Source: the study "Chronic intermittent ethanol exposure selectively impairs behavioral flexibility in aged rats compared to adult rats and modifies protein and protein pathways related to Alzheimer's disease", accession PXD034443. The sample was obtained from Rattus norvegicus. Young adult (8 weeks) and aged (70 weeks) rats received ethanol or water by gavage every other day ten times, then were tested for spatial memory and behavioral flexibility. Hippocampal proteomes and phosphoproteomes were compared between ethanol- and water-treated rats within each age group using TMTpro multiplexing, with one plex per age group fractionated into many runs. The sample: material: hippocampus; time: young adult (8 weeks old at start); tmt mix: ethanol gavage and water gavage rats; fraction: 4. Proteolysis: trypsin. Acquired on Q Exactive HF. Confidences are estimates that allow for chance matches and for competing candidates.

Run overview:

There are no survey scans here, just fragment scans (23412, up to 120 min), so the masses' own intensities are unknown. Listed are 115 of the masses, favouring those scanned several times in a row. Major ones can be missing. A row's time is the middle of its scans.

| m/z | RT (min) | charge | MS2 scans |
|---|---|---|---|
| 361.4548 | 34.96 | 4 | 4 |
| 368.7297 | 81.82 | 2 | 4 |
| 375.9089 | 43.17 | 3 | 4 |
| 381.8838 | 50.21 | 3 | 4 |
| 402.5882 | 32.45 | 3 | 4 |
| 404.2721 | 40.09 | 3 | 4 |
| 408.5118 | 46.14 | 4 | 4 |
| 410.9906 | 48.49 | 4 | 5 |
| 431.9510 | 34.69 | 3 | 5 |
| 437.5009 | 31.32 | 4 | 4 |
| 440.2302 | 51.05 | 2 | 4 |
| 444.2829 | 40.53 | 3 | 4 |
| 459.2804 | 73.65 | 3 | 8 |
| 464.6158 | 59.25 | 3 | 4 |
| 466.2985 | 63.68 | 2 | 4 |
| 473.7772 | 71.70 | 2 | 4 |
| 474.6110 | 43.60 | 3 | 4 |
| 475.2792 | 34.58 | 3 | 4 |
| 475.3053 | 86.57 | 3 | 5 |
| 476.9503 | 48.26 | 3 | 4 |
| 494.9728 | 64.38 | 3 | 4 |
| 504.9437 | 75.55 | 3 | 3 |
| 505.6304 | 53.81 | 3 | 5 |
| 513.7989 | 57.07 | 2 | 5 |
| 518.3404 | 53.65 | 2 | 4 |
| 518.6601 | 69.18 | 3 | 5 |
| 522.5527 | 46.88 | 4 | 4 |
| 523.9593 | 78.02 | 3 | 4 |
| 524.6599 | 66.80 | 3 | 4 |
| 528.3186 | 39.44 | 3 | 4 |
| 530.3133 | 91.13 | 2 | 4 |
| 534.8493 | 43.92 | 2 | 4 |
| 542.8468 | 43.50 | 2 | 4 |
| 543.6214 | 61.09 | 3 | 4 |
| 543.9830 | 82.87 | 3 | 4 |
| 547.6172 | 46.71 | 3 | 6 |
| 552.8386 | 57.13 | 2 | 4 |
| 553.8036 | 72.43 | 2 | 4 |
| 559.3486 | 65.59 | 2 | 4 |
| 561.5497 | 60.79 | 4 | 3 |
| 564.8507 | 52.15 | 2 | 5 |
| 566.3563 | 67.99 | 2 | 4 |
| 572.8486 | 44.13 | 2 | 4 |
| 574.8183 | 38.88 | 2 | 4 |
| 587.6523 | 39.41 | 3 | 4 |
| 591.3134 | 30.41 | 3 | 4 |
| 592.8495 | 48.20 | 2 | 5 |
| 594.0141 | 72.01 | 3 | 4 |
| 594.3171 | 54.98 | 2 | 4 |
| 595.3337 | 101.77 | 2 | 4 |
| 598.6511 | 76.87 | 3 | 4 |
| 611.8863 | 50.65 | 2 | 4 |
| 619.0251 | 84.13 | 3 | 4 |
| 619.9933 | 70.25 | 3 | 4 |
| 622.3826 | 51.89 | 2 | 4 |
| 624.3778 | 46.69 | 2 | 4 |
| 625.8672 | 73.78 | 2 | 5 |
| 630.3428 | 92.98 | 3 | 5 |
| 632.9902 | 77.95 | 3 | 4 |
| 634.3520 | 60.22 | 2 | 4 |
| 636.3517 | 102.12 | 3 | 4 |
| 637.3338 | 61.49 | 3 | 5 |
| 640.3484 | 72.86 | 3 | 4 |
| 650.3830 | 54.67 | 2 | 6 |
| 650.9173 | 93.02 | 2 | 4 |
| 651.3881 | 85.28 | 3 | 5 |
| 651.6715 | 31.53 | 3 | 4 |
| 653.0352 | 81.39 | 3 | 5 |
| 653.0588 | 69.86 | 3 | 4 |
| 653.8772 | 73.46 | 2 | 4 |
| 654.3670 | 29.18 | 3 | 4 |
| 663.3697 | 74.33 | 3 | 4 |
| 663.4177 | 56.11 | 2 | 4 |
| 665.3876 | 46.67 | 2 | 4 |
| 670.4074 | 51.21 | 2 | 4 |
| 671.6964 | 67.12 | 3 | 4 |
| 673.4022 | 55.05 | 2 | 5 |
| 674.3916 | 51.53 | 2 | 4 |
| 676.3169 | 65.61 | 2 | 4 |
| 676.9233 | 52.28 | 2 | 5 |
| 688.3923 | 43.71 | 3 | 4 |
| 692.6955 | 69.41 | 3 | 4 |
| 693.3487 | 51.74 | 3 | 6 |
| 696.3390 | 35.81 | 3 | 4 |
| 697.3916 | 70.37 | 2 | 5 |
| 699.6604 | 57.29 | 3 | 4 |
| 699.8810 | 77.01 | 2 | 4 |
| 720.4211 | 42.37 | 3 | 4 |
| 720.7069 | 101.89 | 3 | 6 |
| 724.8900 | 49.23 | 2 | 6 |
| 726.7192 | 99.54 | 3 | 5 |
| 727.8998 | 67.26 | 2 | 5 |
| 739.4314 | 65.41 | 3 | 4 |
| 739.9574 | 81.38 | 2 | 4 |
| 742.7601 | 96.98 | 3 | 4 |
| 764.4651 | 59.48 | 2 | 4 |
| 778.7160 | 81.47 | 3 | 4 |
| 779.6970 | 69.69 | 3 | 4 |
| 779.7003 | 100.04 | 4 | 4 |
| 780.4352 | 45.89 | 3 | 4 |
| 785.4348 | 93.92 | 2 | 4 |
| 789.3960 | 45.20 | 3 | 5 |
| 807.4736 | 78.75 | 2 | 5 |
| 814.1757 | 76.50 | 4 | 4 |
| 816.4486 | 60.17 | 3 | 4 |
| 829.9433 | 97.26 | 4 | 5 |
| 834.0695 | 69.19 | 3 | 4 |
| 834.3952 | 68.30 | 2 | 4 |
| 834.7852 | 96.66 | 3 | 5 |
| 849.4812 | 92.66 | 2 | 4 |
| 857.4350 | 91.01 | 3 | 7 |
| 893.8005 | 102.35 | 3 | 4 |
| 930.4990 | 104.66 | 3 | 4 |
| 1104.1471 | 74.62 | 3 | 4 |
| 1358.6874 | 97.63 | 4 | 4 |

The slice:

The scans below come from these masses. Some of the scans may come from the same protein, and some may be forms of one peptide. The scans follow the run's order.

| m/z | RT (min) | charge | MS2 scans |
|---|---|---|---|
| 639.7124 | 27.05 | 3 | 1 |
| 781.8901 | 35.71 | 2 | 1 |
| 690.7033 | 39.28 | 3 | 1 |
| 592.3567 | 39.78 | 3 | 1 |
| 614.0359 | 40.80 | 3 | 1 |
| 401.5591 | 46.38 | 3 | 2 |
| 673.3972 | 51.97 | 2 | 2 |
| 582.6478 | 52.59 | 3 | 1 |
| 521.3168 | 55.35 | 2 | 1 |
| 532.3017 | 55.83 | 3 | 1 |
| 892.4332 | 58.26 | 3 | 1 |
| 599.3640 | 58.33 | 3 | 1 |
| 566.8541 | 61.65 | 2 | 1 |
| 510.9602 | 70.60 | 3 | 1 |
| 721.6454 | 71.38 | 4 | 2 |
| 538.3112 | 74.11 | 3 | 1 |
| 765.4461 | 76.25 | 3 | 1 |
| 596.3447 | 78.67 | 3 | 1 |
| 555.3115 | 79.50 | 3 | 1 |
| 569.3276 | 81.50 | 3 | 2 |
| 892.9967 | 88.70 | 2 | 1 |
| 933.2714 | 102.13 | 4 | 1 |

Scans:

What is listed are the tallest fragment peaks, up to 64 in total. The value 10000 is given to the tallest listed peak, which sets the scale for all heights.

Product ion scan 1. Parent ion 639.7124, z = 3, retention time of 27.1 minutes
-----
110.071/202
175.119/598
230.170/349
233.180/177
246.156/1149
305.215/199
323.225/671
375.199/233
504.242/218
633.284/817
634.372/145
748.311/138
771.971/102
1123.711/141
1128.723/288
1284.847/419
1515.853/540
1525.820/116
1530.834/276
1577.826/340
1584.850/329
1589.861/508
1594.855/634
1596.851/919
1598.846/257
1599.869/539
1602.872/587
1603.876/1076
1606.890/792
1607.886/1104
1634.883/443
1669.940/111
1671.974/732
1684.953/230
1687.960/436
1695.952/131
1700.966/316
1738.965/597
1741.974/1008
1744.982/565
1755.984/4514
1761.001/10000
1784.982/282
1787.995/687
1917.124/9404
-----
Candidates: {"(+304.21)-K(+304.21)K(+304.21)DEEEAR": "90%"}
Explained peaks: y1 = 175.119, y2 = 246.156, cleaved tag = 305.215, y3 = 375.199, y4 = 504.242, y5 = 633.284, y6 = 748.311, b5 2+ = 771.971, b3 = 1284.847, b6 = 1671.974, precursor = 1917.124

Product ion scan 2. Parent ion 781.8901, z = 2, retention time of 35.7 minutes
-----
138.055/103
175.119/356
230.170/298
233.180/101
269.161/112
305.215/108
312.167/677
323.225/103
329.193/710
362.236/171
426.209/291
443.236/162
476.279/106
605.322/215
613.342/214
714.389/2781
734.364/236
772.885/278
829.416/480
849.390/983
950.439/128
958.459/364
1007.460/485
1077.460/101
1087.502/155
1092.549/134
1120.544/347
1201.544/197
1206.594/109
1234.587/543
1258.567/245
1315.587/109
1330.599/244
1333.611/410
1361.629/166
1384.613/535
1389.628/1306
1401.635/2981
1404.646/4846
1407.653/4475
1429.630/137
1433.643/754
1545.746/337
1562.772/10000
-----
Candidates: {"(+304.21)-GNEEDTGLNPGR": "99%"}
Explained peaks: y1 = 175.119, cleaved tag = 305.215, y3-NH3 = 312.167, y3 = 329.193, b1 = 362.236, y4-NH3 = 426.209, y4 = 443.236, b2 = 476.279, b3 = 605.322, y6 = 613.342, y7 = 714.389, b4 = 734.364, precursor-H2O 2+ = 772.885, y8 = 829.416, b5 = 849.390, b6 = 950.439, y9 = 958.459, b7 = 1007.460, y10 = 1087.502, a8 = 1092.549, b8 = 1120.544, y11 = 1201.544, a9 = 1206.594, b9 = 1234.587, precursor = 1562.772

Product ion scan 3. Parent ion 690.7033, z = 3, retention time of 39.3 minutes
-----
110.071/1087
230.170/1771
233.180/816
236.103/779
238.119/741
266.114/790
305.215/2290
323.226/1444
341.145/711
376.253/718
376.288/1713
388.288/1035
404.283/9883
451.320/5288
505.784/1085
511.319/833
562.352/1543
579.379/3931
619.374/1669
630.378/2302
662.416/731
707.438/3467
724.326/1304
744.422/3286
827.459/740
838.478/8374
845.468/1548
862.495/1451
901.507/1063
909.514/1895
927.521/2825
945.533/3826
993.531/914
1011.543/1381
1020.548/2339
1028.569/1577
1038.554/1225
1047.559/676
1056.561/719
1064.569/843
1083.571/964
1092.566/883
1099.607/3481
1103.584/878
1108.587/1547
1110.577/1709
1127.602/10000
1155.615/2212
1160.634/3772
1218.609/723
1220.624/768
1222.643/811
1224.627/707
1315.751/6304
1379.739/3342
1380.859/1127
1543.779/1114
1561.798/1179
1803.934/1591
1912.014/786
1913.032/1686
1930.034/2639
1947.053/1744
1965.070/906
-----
Candidates: no reliable match

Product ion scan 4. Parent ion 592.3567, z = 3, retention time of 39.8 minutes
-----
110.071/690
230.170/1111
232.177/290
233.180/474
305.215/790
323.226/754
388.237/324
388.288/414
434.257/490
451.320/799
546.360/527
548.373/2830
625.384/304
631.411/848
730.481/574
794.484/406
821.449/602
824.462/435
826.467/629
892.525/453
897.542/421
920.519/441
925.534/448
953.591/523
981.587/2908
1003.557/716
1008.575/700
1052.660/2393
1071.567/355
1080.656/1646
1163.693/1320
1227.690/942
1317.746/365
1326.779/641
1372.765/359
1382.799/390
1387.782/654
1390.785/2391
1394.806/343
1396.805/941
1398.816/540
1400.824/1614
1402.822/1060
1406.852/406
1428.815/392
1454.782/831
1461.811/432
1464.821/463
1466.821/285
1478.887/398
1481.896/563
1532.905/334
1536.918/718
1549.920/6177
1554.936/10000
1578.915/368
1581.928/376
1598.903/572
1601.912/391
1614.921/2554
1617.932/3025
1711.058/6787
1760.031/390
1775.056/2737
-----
Candidates: {"(+304.21)-EK(+304.21)DVM(+15.99)PK(+304.21)": "90%"}
Explained peaks: cleaved tag = 305.215, b1 = 434.257, y1 = 451.320, y2 = 548.373, y3-CH4SO = 631.411, y4-CH4SO = 730.481, y4 = 794.484, a3 = 953.591, b3 = 981.587, a4 = 1052.660, b4 = 1080.656, b5-CH4SO = 1163.693, b5 = 1227.690, precursor = 1775.056

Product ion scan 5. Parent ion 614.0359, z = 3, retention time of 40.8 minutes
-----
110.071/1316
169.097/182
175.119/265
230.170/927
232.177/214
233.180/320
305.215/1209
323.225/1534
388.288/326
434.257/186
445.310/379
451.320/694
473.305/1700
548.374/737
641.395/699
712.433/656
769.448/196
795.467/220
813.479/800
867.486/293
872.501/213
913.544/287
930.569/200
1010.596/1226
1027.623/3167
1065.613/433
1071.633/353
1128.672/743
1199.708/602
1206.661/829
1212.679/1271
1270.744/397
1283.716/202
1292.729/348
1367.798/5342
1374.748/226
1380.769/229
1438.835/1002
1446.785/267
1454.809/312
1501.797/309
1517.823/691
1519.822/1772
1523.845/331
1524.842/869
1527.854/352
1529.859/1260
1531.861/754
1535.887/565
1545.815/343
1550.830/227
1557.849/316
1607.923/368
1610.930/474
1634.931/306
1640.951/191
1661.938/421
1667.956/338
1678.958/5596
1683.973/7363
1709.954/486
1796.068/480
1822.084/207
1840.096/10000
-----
Candidates: {"(+304.21)-PAPAATPPERPK(+304.21)": "99%"}
Explained peaks: cleaved tag = 305.215, a2 = 445.310, y1 = 451.320, b2 = 473.305, y2 = 548.374, b4 = 641.395, b5 = 712.433, b6-H2O = 795.467, b6 = 813.479, y5-NH3 = 913.544, y5 = 930.569, y6-NH3 = 1010.596, y6 = 1027.623, y7 = 1128.672, y8 = 1199.708, y9 = 1270.744, b10 = 1292.729, y10 = 1367.798, y11 = 1438.835, precursor = 1840.096

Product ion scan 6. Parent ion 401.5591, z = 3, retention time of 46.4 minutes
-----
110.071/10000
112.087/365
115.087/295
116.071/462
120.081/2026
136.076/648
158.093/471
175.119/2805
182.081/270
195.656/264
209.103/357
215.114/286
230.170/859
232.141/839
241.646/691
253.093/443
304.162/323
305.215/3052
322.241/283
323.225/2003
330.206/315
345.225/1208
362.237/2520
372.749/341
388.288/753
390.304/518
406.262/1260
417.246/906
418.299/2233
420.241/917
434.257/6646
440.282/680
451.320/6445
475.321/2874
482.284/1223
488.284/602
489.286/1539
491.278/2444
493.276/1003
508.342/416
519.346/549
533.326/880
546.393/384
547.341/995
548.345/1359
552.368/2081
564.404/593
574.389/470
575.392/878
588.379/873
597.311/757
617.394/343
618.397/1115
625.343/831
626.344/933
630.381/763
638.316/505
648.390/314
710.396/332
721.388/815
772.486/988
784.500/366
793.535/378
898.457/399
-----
Candidates: {"(+304.21)-GMLDHIGR": "99%"}
Explained peaks: immonium H = 110.071, immonium R-NH3 = 112.087, y1-NH3 = 158.093, y1 = 175.119, y2-NH3 = 215.114, y2 = 232.141, y4 2+ = 241.646, cleaved tag = 305.215, y3 = 345.225, b1 = 362.237, y4 = 482.284, b2 = 493.276, y5 = 597.311, y6 = 710.396, b4 = 721.388
Further peaks fit a co-eluting peptide: (+304.21)-GLVHALER, 3+, precursor 400.25. Ions: y2 = 304.162, y3 = 417.246, b2 = 475.321, y4 = 488.284, b3 = 574.389, y5 = 625.343

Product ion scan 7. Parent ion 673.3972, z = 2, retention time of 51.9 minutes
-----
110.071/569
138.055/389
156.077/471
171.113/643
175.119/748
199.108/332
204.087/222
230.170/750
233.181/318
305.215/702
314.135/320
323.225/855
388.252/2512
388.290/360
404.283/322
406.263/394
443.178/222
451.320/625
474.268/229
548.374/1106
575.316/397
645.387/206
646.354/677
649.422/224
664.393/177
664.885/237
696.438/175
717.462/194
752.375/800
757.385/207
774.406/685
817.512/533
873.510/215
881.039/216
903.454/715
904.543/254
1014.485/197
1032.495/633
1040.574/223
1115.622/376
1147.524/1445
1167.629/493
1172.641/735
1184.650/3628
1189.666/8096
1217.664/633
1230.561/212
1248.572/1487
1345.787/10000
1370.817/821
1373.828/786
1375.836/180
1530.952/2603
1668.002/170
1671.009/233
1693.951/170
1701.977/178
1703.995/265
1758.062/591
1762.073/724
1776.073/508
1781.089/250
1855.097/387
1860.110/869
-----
Candidates: {"(+304.21)-GLQNGVQGLR": "60%", "other": "40%"}
Explained peaks: y1 = 175.119, cleaved tag = 305.215, precursor-H2O 2+ = 664.393, precursor-NH3 2+ = 664.885, b6 = 873.510, b8-H2O = 1040.574, precursor = 1345.787

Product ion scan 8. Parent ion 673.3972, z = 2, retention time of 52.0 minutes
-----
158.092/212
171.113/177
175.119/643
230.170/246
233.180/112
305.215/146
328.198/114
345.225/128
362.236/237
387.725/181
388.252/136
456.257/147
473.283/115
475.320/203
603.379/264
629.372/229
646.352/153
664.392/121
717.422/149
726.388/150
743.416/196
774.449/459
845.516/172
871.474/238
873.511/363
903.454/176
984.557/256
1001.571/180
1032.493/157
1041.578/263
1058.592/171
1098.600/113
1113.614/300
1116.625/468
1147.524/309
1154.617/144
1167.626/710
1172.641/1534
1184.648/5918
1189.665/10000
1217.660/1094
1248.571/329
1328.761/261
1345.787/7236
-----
Candidates: {"(+304.21)-GLQNGVQGLR": "90%"}
Explained peaks: y1-NH3 = 158.092, y1 = 175.119, cleaved tag = 305.215, y3-NH3 = 328.198, y3 = 345.225, b1 = 362.236, y4-NH3 = 456.257, y4 = 473.283, b2 = 475.320, b3 = 603.379, y6 = 629.372, precursor-H2O 2+ = 664.392, b4 = 717.422, y7-NH3 = 726.388, y7 = 743.416, b5 = 774.449, a6 = 845.516, y8 = 871.474, b6 = 873.511, y9 = 984.557, b7 = 1001.571, b8 = 1058.592, precursor = 1345.787

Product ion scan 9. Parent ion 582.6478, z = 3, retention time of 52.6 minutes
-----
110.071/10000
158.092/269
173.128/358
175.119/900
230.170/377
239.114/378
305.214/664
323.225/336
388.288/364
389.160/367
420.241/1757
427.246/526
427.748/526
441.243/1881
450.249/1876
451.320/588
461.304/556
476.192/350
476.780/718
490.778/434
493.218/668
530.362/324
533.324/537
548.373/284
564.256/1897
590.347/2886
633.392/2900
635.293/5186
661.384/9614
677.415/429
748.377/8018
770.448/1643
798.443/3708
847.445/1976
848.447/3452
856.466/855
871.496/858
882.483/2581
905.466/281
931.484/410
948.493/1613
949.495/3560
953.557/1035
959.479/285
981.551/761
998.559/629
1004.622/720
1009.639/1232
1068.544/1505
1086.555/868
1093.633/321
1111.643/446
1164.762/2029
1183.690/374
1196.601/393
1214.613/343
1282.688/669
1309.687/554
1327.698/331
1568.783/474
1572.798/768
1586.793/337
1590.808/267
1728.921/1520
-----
Candidates: {"(+304.21)-DLGAHTVLAASC(+57.02)AR": "99%"}
Explained peaks: immonium H = 110.071, y1-NH3 = 158.092, y1 = 175.119, internal HT = 239.114, cleaved tag = 305.214, y3-NH3 = 389.160, b1 = 420.241, b6-H2O 2+ = 441.243, b6 2+ = 450.249, y4-NH3 = 476.192, b7-H2O 2+ = 490.778, y4 = 493.218, b2 = 533.324, y5 = 564.256, b3 = 590.347, a4 = 633.392, y6 = 635.293, b4 = 661.384, y7 = 748.377, a5 = 770.448, b5 = 798.443, y8 = 847.445, y9 = 948.493, b7 = 998.559, b8-H2O = 1093.633, b8 = 1111.643

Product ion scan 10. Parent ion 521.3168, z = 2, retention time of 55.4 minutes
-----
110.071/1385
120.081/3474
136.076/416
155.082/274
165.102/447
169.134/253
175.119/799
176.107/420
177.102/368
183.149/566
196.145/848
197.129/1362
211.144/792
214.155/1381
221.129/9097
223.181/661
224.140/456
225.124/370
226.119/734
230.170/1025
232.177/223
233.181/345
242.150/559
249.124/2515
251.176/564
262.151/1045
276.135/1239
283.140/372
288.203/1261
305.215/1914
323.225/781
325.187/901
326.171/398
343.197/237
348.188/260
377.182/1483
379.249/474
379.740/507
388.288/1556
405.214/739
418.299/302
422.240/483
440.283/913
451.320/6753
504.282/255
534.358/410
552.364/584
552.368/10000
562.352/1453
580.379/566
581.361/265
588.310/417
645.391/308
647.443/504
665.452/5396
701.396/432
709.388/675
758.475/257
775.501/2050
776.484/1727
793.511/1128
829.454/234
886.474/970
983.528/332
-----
Candidates: {"AGTFLTK(+304.21)": "80%", "other": "20%"}
Explained peaks: immonium F = 120.081, cleaved tag = 305.215, b4 = 377.182, y1 = 451.320, y2-H2O = 534.358, y2 = 552.368, y3-H2O = 647.443, y3 = 665.452

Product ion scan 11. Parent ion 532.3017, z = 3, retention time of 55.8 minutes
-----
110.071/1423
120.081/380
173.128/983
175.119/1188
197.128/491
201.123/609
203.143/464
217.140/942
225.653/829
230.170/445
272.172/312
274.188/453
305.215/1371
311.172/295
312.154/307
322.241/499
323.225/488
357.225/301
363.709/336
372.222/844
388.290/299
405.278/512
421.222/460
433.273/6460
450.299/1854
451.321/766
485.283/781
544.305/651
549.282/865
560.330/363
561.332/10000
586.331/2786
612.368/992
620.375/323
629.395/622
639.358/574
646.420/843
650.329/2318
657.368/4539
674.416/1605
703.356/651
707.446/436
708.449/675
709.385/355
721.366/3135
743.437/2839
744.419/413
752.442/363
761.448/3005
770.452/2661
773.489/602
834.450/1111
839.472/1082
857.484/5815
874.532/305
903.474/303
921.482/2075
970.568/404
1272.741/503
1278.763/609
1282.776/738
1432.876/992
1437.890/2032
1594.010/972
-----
Candidates: {"(+304.21)-QQISLATQM(+15.99)VR": "99%"}
Explained peaks: internal IS-CO = 173.128, y1 = 175.119, internal IS = 201.123, y2 = 274.188, cleaved tag = 305.215, y3-CH4SO = 357.225, a1 = 405.278, y3 = 421.222, b1 = 433.273, y4-CH4SO = 485.283, b2-NH3 = 544.305, y4 = 549.282, b2 = 561.332, y5-CH4SO = 586.331, a3 = 646.420, y5 = 650.329, y6-CH4SO = 657.368, b3 = 674.416, y6-H2O = 703.356, y6 = 721.366, b4-H2O = 743.437, b4-NH3 = 744.419, b4 = 761.448, y7-CH4SO = 770.452, y7 = 834.450, y8-CH4SO = 857.484, b5 = 874.532, y8-H2O = 903.474, y8 = 921.482, y9-CH4SO = 970.568

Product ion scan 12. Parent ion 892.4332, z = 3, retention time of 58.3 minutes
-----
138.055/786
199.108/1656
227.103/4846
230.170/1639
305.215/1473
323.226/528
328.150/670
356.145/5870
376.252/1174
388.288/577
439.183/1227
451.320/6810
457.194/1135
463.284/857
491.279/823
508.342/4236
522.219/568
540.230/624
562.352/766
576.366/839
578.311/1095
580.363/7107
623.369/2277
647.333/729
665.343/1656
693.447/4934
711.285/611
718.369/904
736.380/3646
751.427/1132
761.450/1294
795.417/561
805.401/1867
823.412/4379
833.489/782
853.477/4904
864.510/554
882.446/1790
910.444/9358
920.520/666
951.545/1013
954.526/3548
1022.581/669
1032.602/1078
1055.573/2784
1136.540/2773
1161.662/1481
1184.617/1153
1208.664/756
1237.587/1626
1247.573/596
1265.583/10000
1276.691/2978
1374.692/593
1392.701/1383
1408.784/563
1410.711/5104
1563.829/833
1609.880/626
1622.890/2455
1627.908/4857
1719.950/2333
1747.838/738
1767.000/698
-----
Candidates: {"(+304.21)-GESSASSPEEPEETTC(+57.02)LEK(+304.21)": "99%"}
Explained peaks: internal PE-CO = 199.108, internal PE = 227.103, cleaved tag = 305.215, internal PEE = 356.145, y1 = 451.320, internal PEET = 457.194, a2 = 463.284, b2 = 491.279, y2-H2O = 562.352, b3 = 578.311, y2 = 580.363, b4-H2O = 647.333, b4 = 665.343, y3 = 693.447, internal PEEPEE = 711.285, b5-H2O = 718.369, b5 = 736.380, a6 = 795.417, b6-H2O = 805.401, b6 = 823.412, y4 = 853.477, a7 = 882.446, b7 = 910.444, y5 = 954.526, y6 = 1055.573, b9 = 1136.540, y7 = 1184.617, a10 = 1237.587, b10-H2O = 1247.573, b10 = 1265.583, y9-H2O = 1392.701, y9 = 1410.711, y12-H2O = 1747.838

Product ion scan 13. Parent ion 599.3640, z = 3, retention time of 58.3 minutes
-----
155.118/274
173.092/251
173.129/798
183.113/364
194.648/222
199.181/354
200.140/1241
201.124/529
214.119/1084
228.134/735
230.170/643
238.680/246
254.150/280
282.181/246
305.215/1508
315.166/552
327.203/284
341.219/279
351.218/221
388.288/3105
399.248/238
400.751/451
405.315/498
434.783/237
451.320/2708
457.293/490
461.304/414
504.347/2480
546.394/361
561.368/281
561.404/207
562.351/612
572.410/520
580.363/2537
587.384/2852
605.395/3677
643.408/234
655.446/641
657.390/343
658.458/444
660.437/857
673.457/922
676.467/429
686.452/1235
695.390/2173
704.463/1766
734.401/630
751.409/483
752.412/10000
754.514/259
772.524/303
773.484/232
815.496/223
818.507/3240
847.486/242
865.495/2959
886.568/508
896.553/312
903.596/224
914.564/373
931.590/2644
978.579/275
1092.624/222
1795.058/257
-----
Candidates: {"K(+304.21)ATVNLLGDEK(+304.21)": "98%"}
Explained peaks: internal AT = 173.092, internal TV-CO = 173.129, internal TV-H2O = 183.113, internal NL-CO = 200.140, internal TV = 201.124, internal VN = 214.119, internal NL = 228.134, cleaved tag = 305.215, internal TVN = 315.166, internal VNL = 327.203, internal NLL = 341.219, b5-H2O 2+ = 400.751, a1 = 405.315, y1 = 451.320, b6-H2O 2+ = 457.293, b2 = 504.347, y2-H2O = 562.351, y2 = 580.363, b3-H2O = 587.384, b3 = 605.395, a4 = 676.467, b4-H2O = 686.452, y3 = 695.390, b4 = 704.463, y4-H2O = 734.401, y4 = 752.412, b5 = 818.507, y5-H2O = 847.486, y5 = 865.495, a6 = 903.596, b6-NH3 = 914.564, b6 = 931.590, y6 = 978.579, y7 = 1092.624

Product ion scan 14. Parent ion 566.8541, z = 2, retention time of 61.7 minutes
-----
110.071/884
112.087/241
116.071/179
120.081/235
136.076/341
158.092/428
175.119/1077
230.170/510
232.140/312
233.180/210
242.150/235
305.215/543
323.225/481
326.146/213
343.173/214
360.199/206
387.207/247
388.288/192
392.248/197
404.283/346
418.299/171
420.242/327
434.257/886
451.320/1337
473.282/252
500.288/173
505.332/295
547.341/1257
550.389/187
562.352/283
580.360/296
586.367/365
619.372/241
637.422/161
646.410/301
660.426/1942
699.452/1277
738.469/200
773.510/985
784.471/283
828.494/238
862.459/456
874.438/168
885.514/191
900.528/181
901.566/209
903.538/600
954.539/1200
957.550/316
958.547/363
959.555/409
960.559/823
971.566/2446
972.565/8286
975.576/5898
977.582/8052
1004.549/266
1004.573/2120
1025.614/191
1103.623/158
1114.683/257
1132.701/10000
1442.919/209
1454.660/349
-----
Candidates: {"(+304.21)-EILLQGR": "99%"}
Explained peaks: immonium R-NH3 = 112.087, y1-NH3 = 158.092, y1 = 175.119, y2 = 232.140, cleaved tag = 305.215, y3-NH3 = 343.173, y3 = 360.199, b1 = 434.257, y4 = 473.282, b2 = 547.341, y5 = 586.367, b3 = 660.426, y6 = 699.452, b4 = 773.510, b5 = 901.566, precursor = 1132.701

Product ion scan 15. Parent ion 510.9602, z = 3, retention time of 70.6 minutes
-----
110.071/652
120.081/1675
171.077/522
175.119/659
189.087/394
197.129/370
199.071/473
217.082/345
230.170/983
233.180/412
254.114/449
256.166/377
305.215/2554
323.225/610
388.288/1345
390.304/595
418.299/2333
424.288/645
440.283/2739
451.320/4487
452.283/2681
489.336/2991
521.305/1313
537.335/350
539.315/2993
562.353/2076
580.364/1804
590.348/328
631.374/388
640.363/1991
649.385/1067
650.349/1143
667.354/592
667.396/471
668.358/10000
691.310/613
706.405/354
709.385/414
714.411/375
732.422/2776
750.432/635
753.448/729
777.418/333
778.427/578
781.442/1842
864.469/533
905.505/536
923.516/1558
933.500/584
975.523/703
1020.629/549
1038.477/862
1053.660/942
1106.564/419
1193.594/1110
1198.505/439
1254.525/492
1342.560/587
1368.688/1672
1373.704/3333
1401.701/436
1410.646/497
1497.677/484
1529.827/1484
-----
Candidates: no peptide assigned

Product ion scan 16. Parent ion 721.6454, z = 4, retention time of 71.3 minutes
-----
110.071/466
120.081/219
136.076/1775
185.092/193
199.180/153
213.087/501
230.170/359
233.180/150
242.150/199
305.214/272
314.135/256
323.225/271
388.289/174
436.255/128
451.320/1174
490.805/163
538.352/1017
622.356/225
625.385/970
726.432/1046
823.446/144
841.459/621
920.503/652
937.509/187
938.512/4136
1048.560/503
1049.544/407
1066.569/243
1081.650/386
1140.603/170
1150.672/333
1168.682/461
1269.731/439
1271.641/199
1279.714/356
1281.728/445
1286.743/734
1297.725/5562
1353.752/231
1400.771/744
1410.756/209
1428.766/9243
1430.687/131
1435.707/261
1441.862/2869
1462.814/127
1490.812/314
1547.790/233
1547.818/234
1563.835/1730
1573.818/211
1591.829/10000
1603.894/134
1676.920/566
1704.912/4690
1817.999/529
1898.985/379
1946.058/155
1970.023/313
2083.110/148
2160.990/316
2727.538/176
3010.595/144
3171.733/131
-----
Candidates: {"(+304.21)-K(+304.21)GGETSEMYLIQPDTSSK(+304.21)": "99%"}
Explained peaks: immonium Y = 136.076, internal PD-CO = 185.092, internal PD = 213.087, internal IQ = 242.150, cleaved tag = 305.214, internal PDT = 314.135, y1 = 451.320, b4 2+ = 490.805, y2 = 538.352, y3 = 625.385, y4 = 726.432, y5-H2O = 823.446, y5 = 841.459, y6-H2O = 920.503, y6 = 938.512, y7-H2O = 1048.560, y7-NH3 = 1049.544, y7 = 1066.569, b5 = 1081.650, b6-H2O = 1150.672, b6 = 1168.682, a7 = 1269.731, b7-H2O = 1279.714, b7 = 1297.725, a8 = 1400.771, b8-H2O = 1410.756, b8 = 1428.766, a9 = 1563.835, b9-H2O = 1573.818, b9 = 1591.829, a10 = 1676.920, b10 = 1704.912, b11 = 1817.999, b12 = 1946.058

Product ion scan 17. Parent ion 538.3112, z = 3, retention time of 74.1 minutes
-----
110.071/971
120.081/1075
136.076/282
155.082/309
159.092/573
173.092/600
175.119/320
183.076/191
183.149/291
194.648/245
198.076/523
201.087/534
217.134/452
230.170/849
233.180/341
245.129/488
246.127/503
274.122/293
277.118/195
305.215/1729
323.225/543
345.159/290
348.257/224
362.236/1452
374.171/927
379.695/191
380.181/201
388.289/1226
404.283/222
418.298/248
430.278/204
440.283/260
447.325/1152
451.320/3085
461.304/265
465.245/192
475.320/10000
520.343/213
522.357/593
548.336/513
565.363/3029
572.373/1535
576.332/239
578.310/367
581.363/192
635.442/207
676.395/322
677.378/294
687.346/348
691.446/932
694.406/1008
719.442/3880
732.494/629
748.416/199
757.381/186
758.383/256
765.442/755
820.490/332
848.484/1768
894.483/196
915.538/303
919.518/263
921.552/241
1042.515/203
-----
Candidates: {"(+304.21)-GLPFEAENK(+304.21)": "99%"}
Explained peaks: immonium F = 120.081, internal EA-CO = 173.092, internal EA-H2O = 183.076, internal EA = 201.087, internal PF-CO = 217.134, internal PF = 245.129, internal FE = 277.118, cleaved tag = 305.215, b1 = 362.236, internal PFE = 374.171, a2 = 447.325, y1 = 451.320, b2 = 475.320, y2-NH3 = 548.336, y2 = 565.363, b3 = 572.373, y3-H2O = 676.395, y3-NH3 = 677.378, a4 = 691.446, y3 = 694.406, b4 = 719.442, y4-NH3 = 748.416, y4 = 765.442, a5 = 820.490, b5 = 848.484, y5 = 894.483, b6 = 919.518

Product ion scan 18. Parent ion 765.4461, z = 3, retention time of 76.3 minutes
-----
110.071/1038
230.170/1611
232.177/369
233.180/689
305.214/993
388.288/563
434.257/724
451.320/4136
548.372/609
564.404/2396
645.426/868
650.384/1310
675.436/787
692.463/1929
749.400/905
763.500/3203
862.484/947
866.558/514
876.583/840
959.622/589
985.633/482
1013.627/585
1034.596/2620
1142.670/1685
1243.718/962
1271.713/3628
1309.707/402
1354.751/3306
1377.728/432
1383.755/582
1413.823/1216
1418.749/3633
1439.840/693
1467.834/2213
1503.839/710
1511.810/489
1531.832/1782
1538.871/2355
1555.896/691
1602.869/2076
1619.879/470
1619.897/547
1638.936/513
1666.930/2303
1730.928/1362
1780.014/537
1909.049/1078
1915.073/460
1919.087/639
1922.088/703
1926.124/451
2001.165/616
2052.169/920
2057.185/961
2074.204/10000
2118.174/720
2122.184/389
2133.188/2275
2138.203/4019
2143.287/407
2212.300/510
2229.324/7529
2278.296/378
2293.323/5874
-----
Candidates: {"(+304.21)-EK(+304.21)FEEM(+15.99)IAQIK(+304.21)": "99%"}
Explained peaks: cleaved tag = 305.214, b1 = 434.257, y1 = 451.320, y2 = 564.404, y3-NH3 = 675.436, y3 = 692.463, y4 = 763.500, b2 = 866.558, y5 = 876.583, y6-CH4SO = 959.622, a3 = 985.633, b3 = 1013.627, b4 = 1142.670, a5 = 1243.718, b5 = 1271.713, b6-CH4SO = 1354.751, b6 = 1418.749, b7-CH4SO = 1467.834, a7 = 1503.839, b7 = 1531.832, b8-CH4SO = 1538.871, b8 = 1602.869, b9-CH4SO = 1666.930, b9 = 1730.928, b10-CH4SO = 1780.014

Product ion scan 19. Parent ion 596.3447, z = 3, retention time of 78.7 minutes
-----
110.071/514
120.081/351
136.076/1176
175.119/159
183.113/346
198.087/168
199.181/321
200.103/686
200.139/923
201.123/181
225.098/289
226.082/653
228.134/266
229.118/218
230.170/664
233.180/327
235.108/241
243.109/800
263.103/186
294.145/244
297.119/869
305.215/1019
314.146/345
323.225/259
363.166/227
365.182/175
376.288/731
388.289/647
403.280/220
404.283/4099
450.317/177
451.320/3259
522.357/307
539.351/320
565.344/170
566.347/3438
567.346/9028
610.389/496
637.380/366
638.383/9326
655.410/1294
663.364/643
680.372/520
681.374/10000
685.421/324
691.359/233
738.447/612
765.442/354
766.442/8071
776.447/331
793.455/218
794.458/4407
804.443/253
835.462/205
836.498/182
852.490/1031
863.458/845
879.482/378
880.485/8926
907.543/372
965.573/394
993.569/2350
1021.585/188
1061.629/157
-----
Candidates: {"(+304.21)-VYAQNLIDDK(+304.21)": "99%"}
Explained peaks: immonium Y = 136.076, internal AQ = 200.103, internal NL-CO = 200.139, internal ID-CO = 201.123, internal NL = 228.134, internal ID = 229.118, internal YA = 235.108, internal QN = 243.109, cleaved tag = 305.215, internal AQN = 314.146, internal YAQ = 363.166, a1 = 376.288, b1 = 404.283, y1 = 451.320, a2 = 539.351, y2 = 566.347, b2 = 567.346, a3 = 610.389, b3 = 638.383, y3-H2O = 663.364, y3 = 681.374, a4 = 738.447, b4 = 766.442, y4-H2O = 776.447, y4 = 794.458, a5 = 852.490, b5-NH3 = 863.458, b5 = 880.485, y5 = 907.543, a6 = 965.573, b6 = 993.569, y6 = 1021.585

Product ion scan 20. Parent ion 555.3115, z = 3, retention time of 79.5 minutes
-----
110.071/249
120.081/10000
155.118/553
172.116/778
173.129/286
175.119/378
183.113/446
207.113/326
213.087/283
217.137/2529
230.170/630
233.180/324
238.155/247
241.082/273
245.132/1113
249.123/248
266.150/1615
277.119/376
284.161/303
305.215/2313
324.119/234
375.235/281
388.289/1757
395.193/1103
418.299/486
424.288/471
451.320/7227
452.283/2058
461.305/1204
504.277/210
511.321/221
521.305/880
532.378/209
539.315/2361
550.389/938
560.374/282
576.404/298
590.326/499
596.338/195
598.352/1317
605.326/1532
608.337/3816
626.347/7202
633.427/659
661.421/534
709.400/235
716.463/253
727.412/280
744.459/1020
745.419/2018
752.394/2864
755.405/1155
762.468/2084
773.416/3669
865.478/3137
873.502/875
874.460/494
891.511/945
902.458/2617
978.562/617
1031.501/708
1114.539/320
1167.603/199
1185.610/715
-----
Candidates: {"(+304.21)-FSSFEET(-18.01)VK(+304.21)": "90%"}
Explained peaks: immonium F = 120.081, internal T(-18.01)V-CO = 155.118, internal T(-18.01)V = 183.113, internal ET(-18.01) = 213.087, internal FE-CO = 249.123, internal FE = 277.119, cleaved tag = 305.215, a1 = 424.288, y1 = 451.320, b1 = 452.283, a2 = 511.321, b2-H2O = 521.305, y2-H2O = 532.378, b2 = 539.315, y2 = 550.389, a3 = 598.352, b3-H2O = 608.337, b3 = 626.347, y3 = 633.427, y4-H2O = 744.459, a4 = 745.419, b4-H2O = 755.405, y4 = 762.468, b4 = 773.416, y5-H2O = 873.502, a5 = 874.460, y5 = 891.511, b5 = 902.458, b6 = 1031.501, b7 = 1114.539

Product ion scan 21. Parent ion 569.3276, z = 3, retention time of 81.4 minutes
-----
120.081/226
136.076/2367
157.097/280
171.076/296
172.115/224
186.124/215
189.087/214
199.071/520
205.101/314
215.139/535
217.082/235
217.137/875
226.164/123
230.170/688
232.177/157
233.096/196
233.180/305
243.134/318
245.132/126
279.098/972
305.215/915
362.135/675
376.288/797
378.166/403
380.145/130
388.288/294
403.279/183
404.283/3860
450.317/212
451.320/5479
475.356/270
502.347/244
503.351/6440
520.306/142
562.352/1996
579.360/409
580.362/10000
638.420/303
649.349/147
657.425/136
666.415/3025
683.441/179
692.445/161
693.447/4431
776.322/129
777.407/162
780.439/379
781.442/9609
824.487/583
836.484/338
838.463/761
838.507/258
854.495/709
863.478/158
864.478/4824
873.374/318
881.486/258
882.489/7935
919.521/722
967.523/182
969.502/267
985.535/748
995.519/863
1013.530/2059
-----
Candidates: {"(+304.21)-VVYDTMIEK(+304.21)": "99%"}
Explained peaks: immonium Y = 136.076, internal DT-CO = 189.087, internal DT-H2O = 199.071, internal TM-CO = 205.101, internal IE-CO = 215.139, internal DT = 217.082, internal MI-CO = 217.137, y1 2+ = 226.164, internal TM = 233.096, internal IE = 243.134, internal MI = 245.132, internal YD = 279.098, cleaved tag = 305.215, internal YDT-H2O = 362.135, a1 = 376.288, internal VYD = 378.166, internal YDT = 380.145, b1 = 404.283, y1 = 451.320, a2 = 475.356, b2 = 503.351, y2-H2O = 562.352, y2 = 580.362, a3 = 638.420, b3 = 666.415, y3 = 693.447, b4 = 781.442, y4 = 824.487, a5 = 854.495, b5-H2O = 864.478, b5 = 882.489, a6 = 985.535, b6-H2O = 995.519, b6 = 1013.530

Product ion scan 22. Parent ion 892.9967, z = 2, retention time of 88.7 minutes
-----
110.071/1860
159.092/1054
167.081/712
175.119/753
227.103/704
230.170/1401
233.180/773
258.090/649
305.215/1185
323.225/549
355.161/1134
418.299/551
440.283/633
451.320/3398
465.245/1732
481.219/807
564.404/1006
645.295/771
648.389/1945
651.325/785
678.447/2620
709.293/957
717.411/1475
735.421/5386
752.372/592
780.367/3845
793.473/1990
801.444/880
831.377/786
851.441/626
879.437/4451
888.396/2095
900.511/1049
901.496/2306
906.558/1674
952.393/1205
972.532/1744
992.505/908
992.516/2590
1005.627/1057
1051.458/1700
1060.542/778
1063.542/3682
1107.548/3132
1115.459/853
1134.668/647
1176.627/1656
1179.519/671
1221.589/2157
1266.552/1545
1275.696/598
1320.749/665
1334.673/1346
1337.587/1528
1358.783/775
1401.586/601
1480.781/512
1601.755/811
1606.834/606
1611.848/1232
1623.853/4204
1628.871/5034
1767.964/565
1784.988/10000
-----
Candidates: {"(+304.21)-C(+57.02)WEVIDNIK(+304.21)": "99%"}
Explained peaks: immonium W = 159.092, cleaved tag = 305.215, y1 = 451.320, b1 = 465.245, y2 = 564.404, b2 = 651.325, y3 = 678.447, a3 = 752.372, b3 = 780.367, y4 = 793.473, a4 = 851.441, b4 = 879.437, y5 = 906.558, b5 = 992.516, y6 = 1005.627, b6 = 1107.548, y7 = 1134.668, b7 = 1221.589, y8 = 1320.749, b8 = 1334.673, precursor = 1784.988

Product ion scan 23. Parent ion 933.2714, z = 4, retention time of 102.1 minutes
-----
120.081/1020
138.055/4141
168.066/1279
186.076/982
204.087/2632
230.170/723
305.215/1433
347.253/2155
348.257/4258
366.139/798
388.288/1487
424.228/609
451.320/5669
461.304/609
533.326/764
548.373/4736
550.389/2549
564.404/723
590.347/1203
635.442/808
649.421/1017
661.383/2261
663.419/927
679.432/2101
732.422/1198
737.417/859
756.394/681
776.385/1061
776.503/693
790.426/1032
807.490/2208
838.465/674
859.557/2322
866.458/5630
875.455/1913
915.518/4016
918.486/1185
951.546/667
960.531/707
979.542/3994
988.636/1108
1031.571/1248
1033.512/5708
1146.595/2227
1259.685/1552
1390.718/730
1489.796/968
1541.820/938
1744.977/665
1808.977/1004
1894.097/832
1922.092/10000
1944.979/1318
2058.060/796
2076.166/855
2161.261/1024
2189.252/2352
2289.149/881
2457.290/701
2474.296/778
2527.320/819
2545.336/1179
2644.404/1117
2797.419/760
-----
Candidates: {"(+304.21)-DIQEGADILMVK(+304.21)PGLPYLDM(+15.99)VQEVK(+304.21)": "99%"}
Explained peaks: cleaved tag = 305.215, y1 = 451.320, b2 = 533.326, y2 = 550.389, b3 = 661.383, internal MVK(+304.21) = 663.419, y3 = 679.432, internal LMVK(+304.21) = 776.503, b4 = 790.426, y4 = 807.490, b6 = 918.486, b7 = 1033.512, b8 = 1146.595, b9 = 1259.685, b10 = 1390.718, b11 = 1489.796, y10 = 1541.820, y13-CH4SO = 1744.977, y13 = 1808.977, a12 = 1894.097, b12 = 1922.092, b14 = 2076.166, a15 = 2161.261, b15 = 2189.252

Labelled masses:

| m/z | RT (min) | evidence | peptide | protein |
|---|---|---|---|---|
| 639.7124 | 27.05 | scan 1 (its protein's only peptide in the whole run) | (+304.21)-K(+304.21)K(+304.21)DEEEAR | Gle1 (rests on one peptide) |
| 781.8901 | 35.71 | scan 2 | (+304.21)-GNEEDTGLNPGR | Ptprz1 |
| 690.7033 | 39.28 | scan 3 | unknown | - |
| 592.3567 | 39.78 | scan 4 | (+304.21)-EK(+304.21)DVM(+15.99)PK(+304.21) | Akap12 |
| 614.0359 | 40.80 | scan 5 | (+304.21)-PAPAATPPERPK(+304.21) | Shank3 |
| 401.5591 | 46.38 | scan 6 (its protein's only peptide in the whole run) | (+304.21)-GMLDHIGR | Slitrk3 (rests on one peptide) |
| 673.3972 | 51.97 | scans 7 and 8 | (+304.21)-GLQNGVQGLR | L2hgdh |
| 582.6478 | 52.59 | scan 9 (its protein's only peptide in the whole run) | (+304.21)-DLGAHTVLAASC(+57.02)AR | Them6 (rests on one peptide) |
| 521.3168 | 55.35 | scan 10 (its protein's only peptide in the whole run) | AGTFLTK(+304.21) (uncertain) | Lama2, if the peptide is right (rests on one peptide) |
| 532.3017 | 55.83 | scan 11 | (+304.21)-QQISLATQM(+15.99)VR | Cct5 |
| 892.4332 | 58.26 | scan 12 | (+304.21)-GESSASSPEEPEETTC(+57.02)LEK(+304.21) | Akap12 |
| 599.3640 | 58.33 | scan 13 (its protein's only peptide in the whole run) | K(+304.21)ATVNLLGDEK(+304.21) | Reep5 (rests on one peptide) |
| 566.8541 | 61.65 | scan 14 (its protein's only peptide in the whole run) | (+304.21)-EILLQGR | Gramd1a (rests on one peptide) |
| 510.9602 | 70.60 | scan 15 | unknown | - |
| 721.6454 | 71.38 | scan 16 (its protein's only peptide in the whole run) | (+304.21)-K(+304.21)GGETSEMYLIQPDTSSK(+304.21) | Fgb (rests on one peptide) |
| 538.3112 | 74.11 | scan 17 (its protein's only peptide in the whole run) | (+304.21)-GLPFEAENK(+304.21) | Rbm12 (rests on one peptide) |
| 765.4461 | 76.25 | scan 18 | (+304.21)-EK(+304.21)FEEM(+15.99)IAQIK(+304.21) | Cct5 |
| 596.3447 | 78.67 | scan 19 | (+304.21)-VYAQNLIDDK(+304.21) | Shank3 |
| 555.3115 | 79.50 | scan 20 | (+304.21)-FSSFEET(-18.01)VK(+304.21) | Ptprz1 |
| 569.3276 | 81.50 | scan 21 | (+304.21)-VVYDTMIEK(+304.21) | Ptprz1 |
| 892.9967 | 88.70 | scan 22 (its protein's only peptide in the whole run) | (+304.21)-C(+57.02)WEVIDNIK(+304.21) | Fsd1l (rests on one peptide) |
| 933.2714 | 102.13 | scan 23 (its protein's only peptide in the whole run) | (+304.21)-DIQEGADILMVK(+304.21)PGLPYLDM(+15.99)VQEVK(+304.21) | Alad (rests on one peptide) |

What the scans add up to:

- Scans 2, 20 and 21: 3 peptides of Receptor-type tyrosine-protein phosphatase zeta (Ptprz1, Q62656). These scans cover residues 163-171, 337-345 and 436-447 of its 2316 residues.
- Scans 4 and 12: 2 peptides of A-kinase anchor protein 12 (Akap12, Q5QD51). These scans cover residues 550-568 and 1067-1073 of its 1687 residues.
- Scans 5 and 19: 2 peptides of SH3 and multiple ankyrin repeat domains protein 3 (Shank3, Q9JLU4). These scans cover residues 96-105 and 908-919 of its 1740 residues.
- Scans 11 and 18: 2 peptides of T-complex protein 1 subunit epsilon (Cct5, Q68FQ0). These scans cover residues 283-293 and 515-525 of its 541 residues.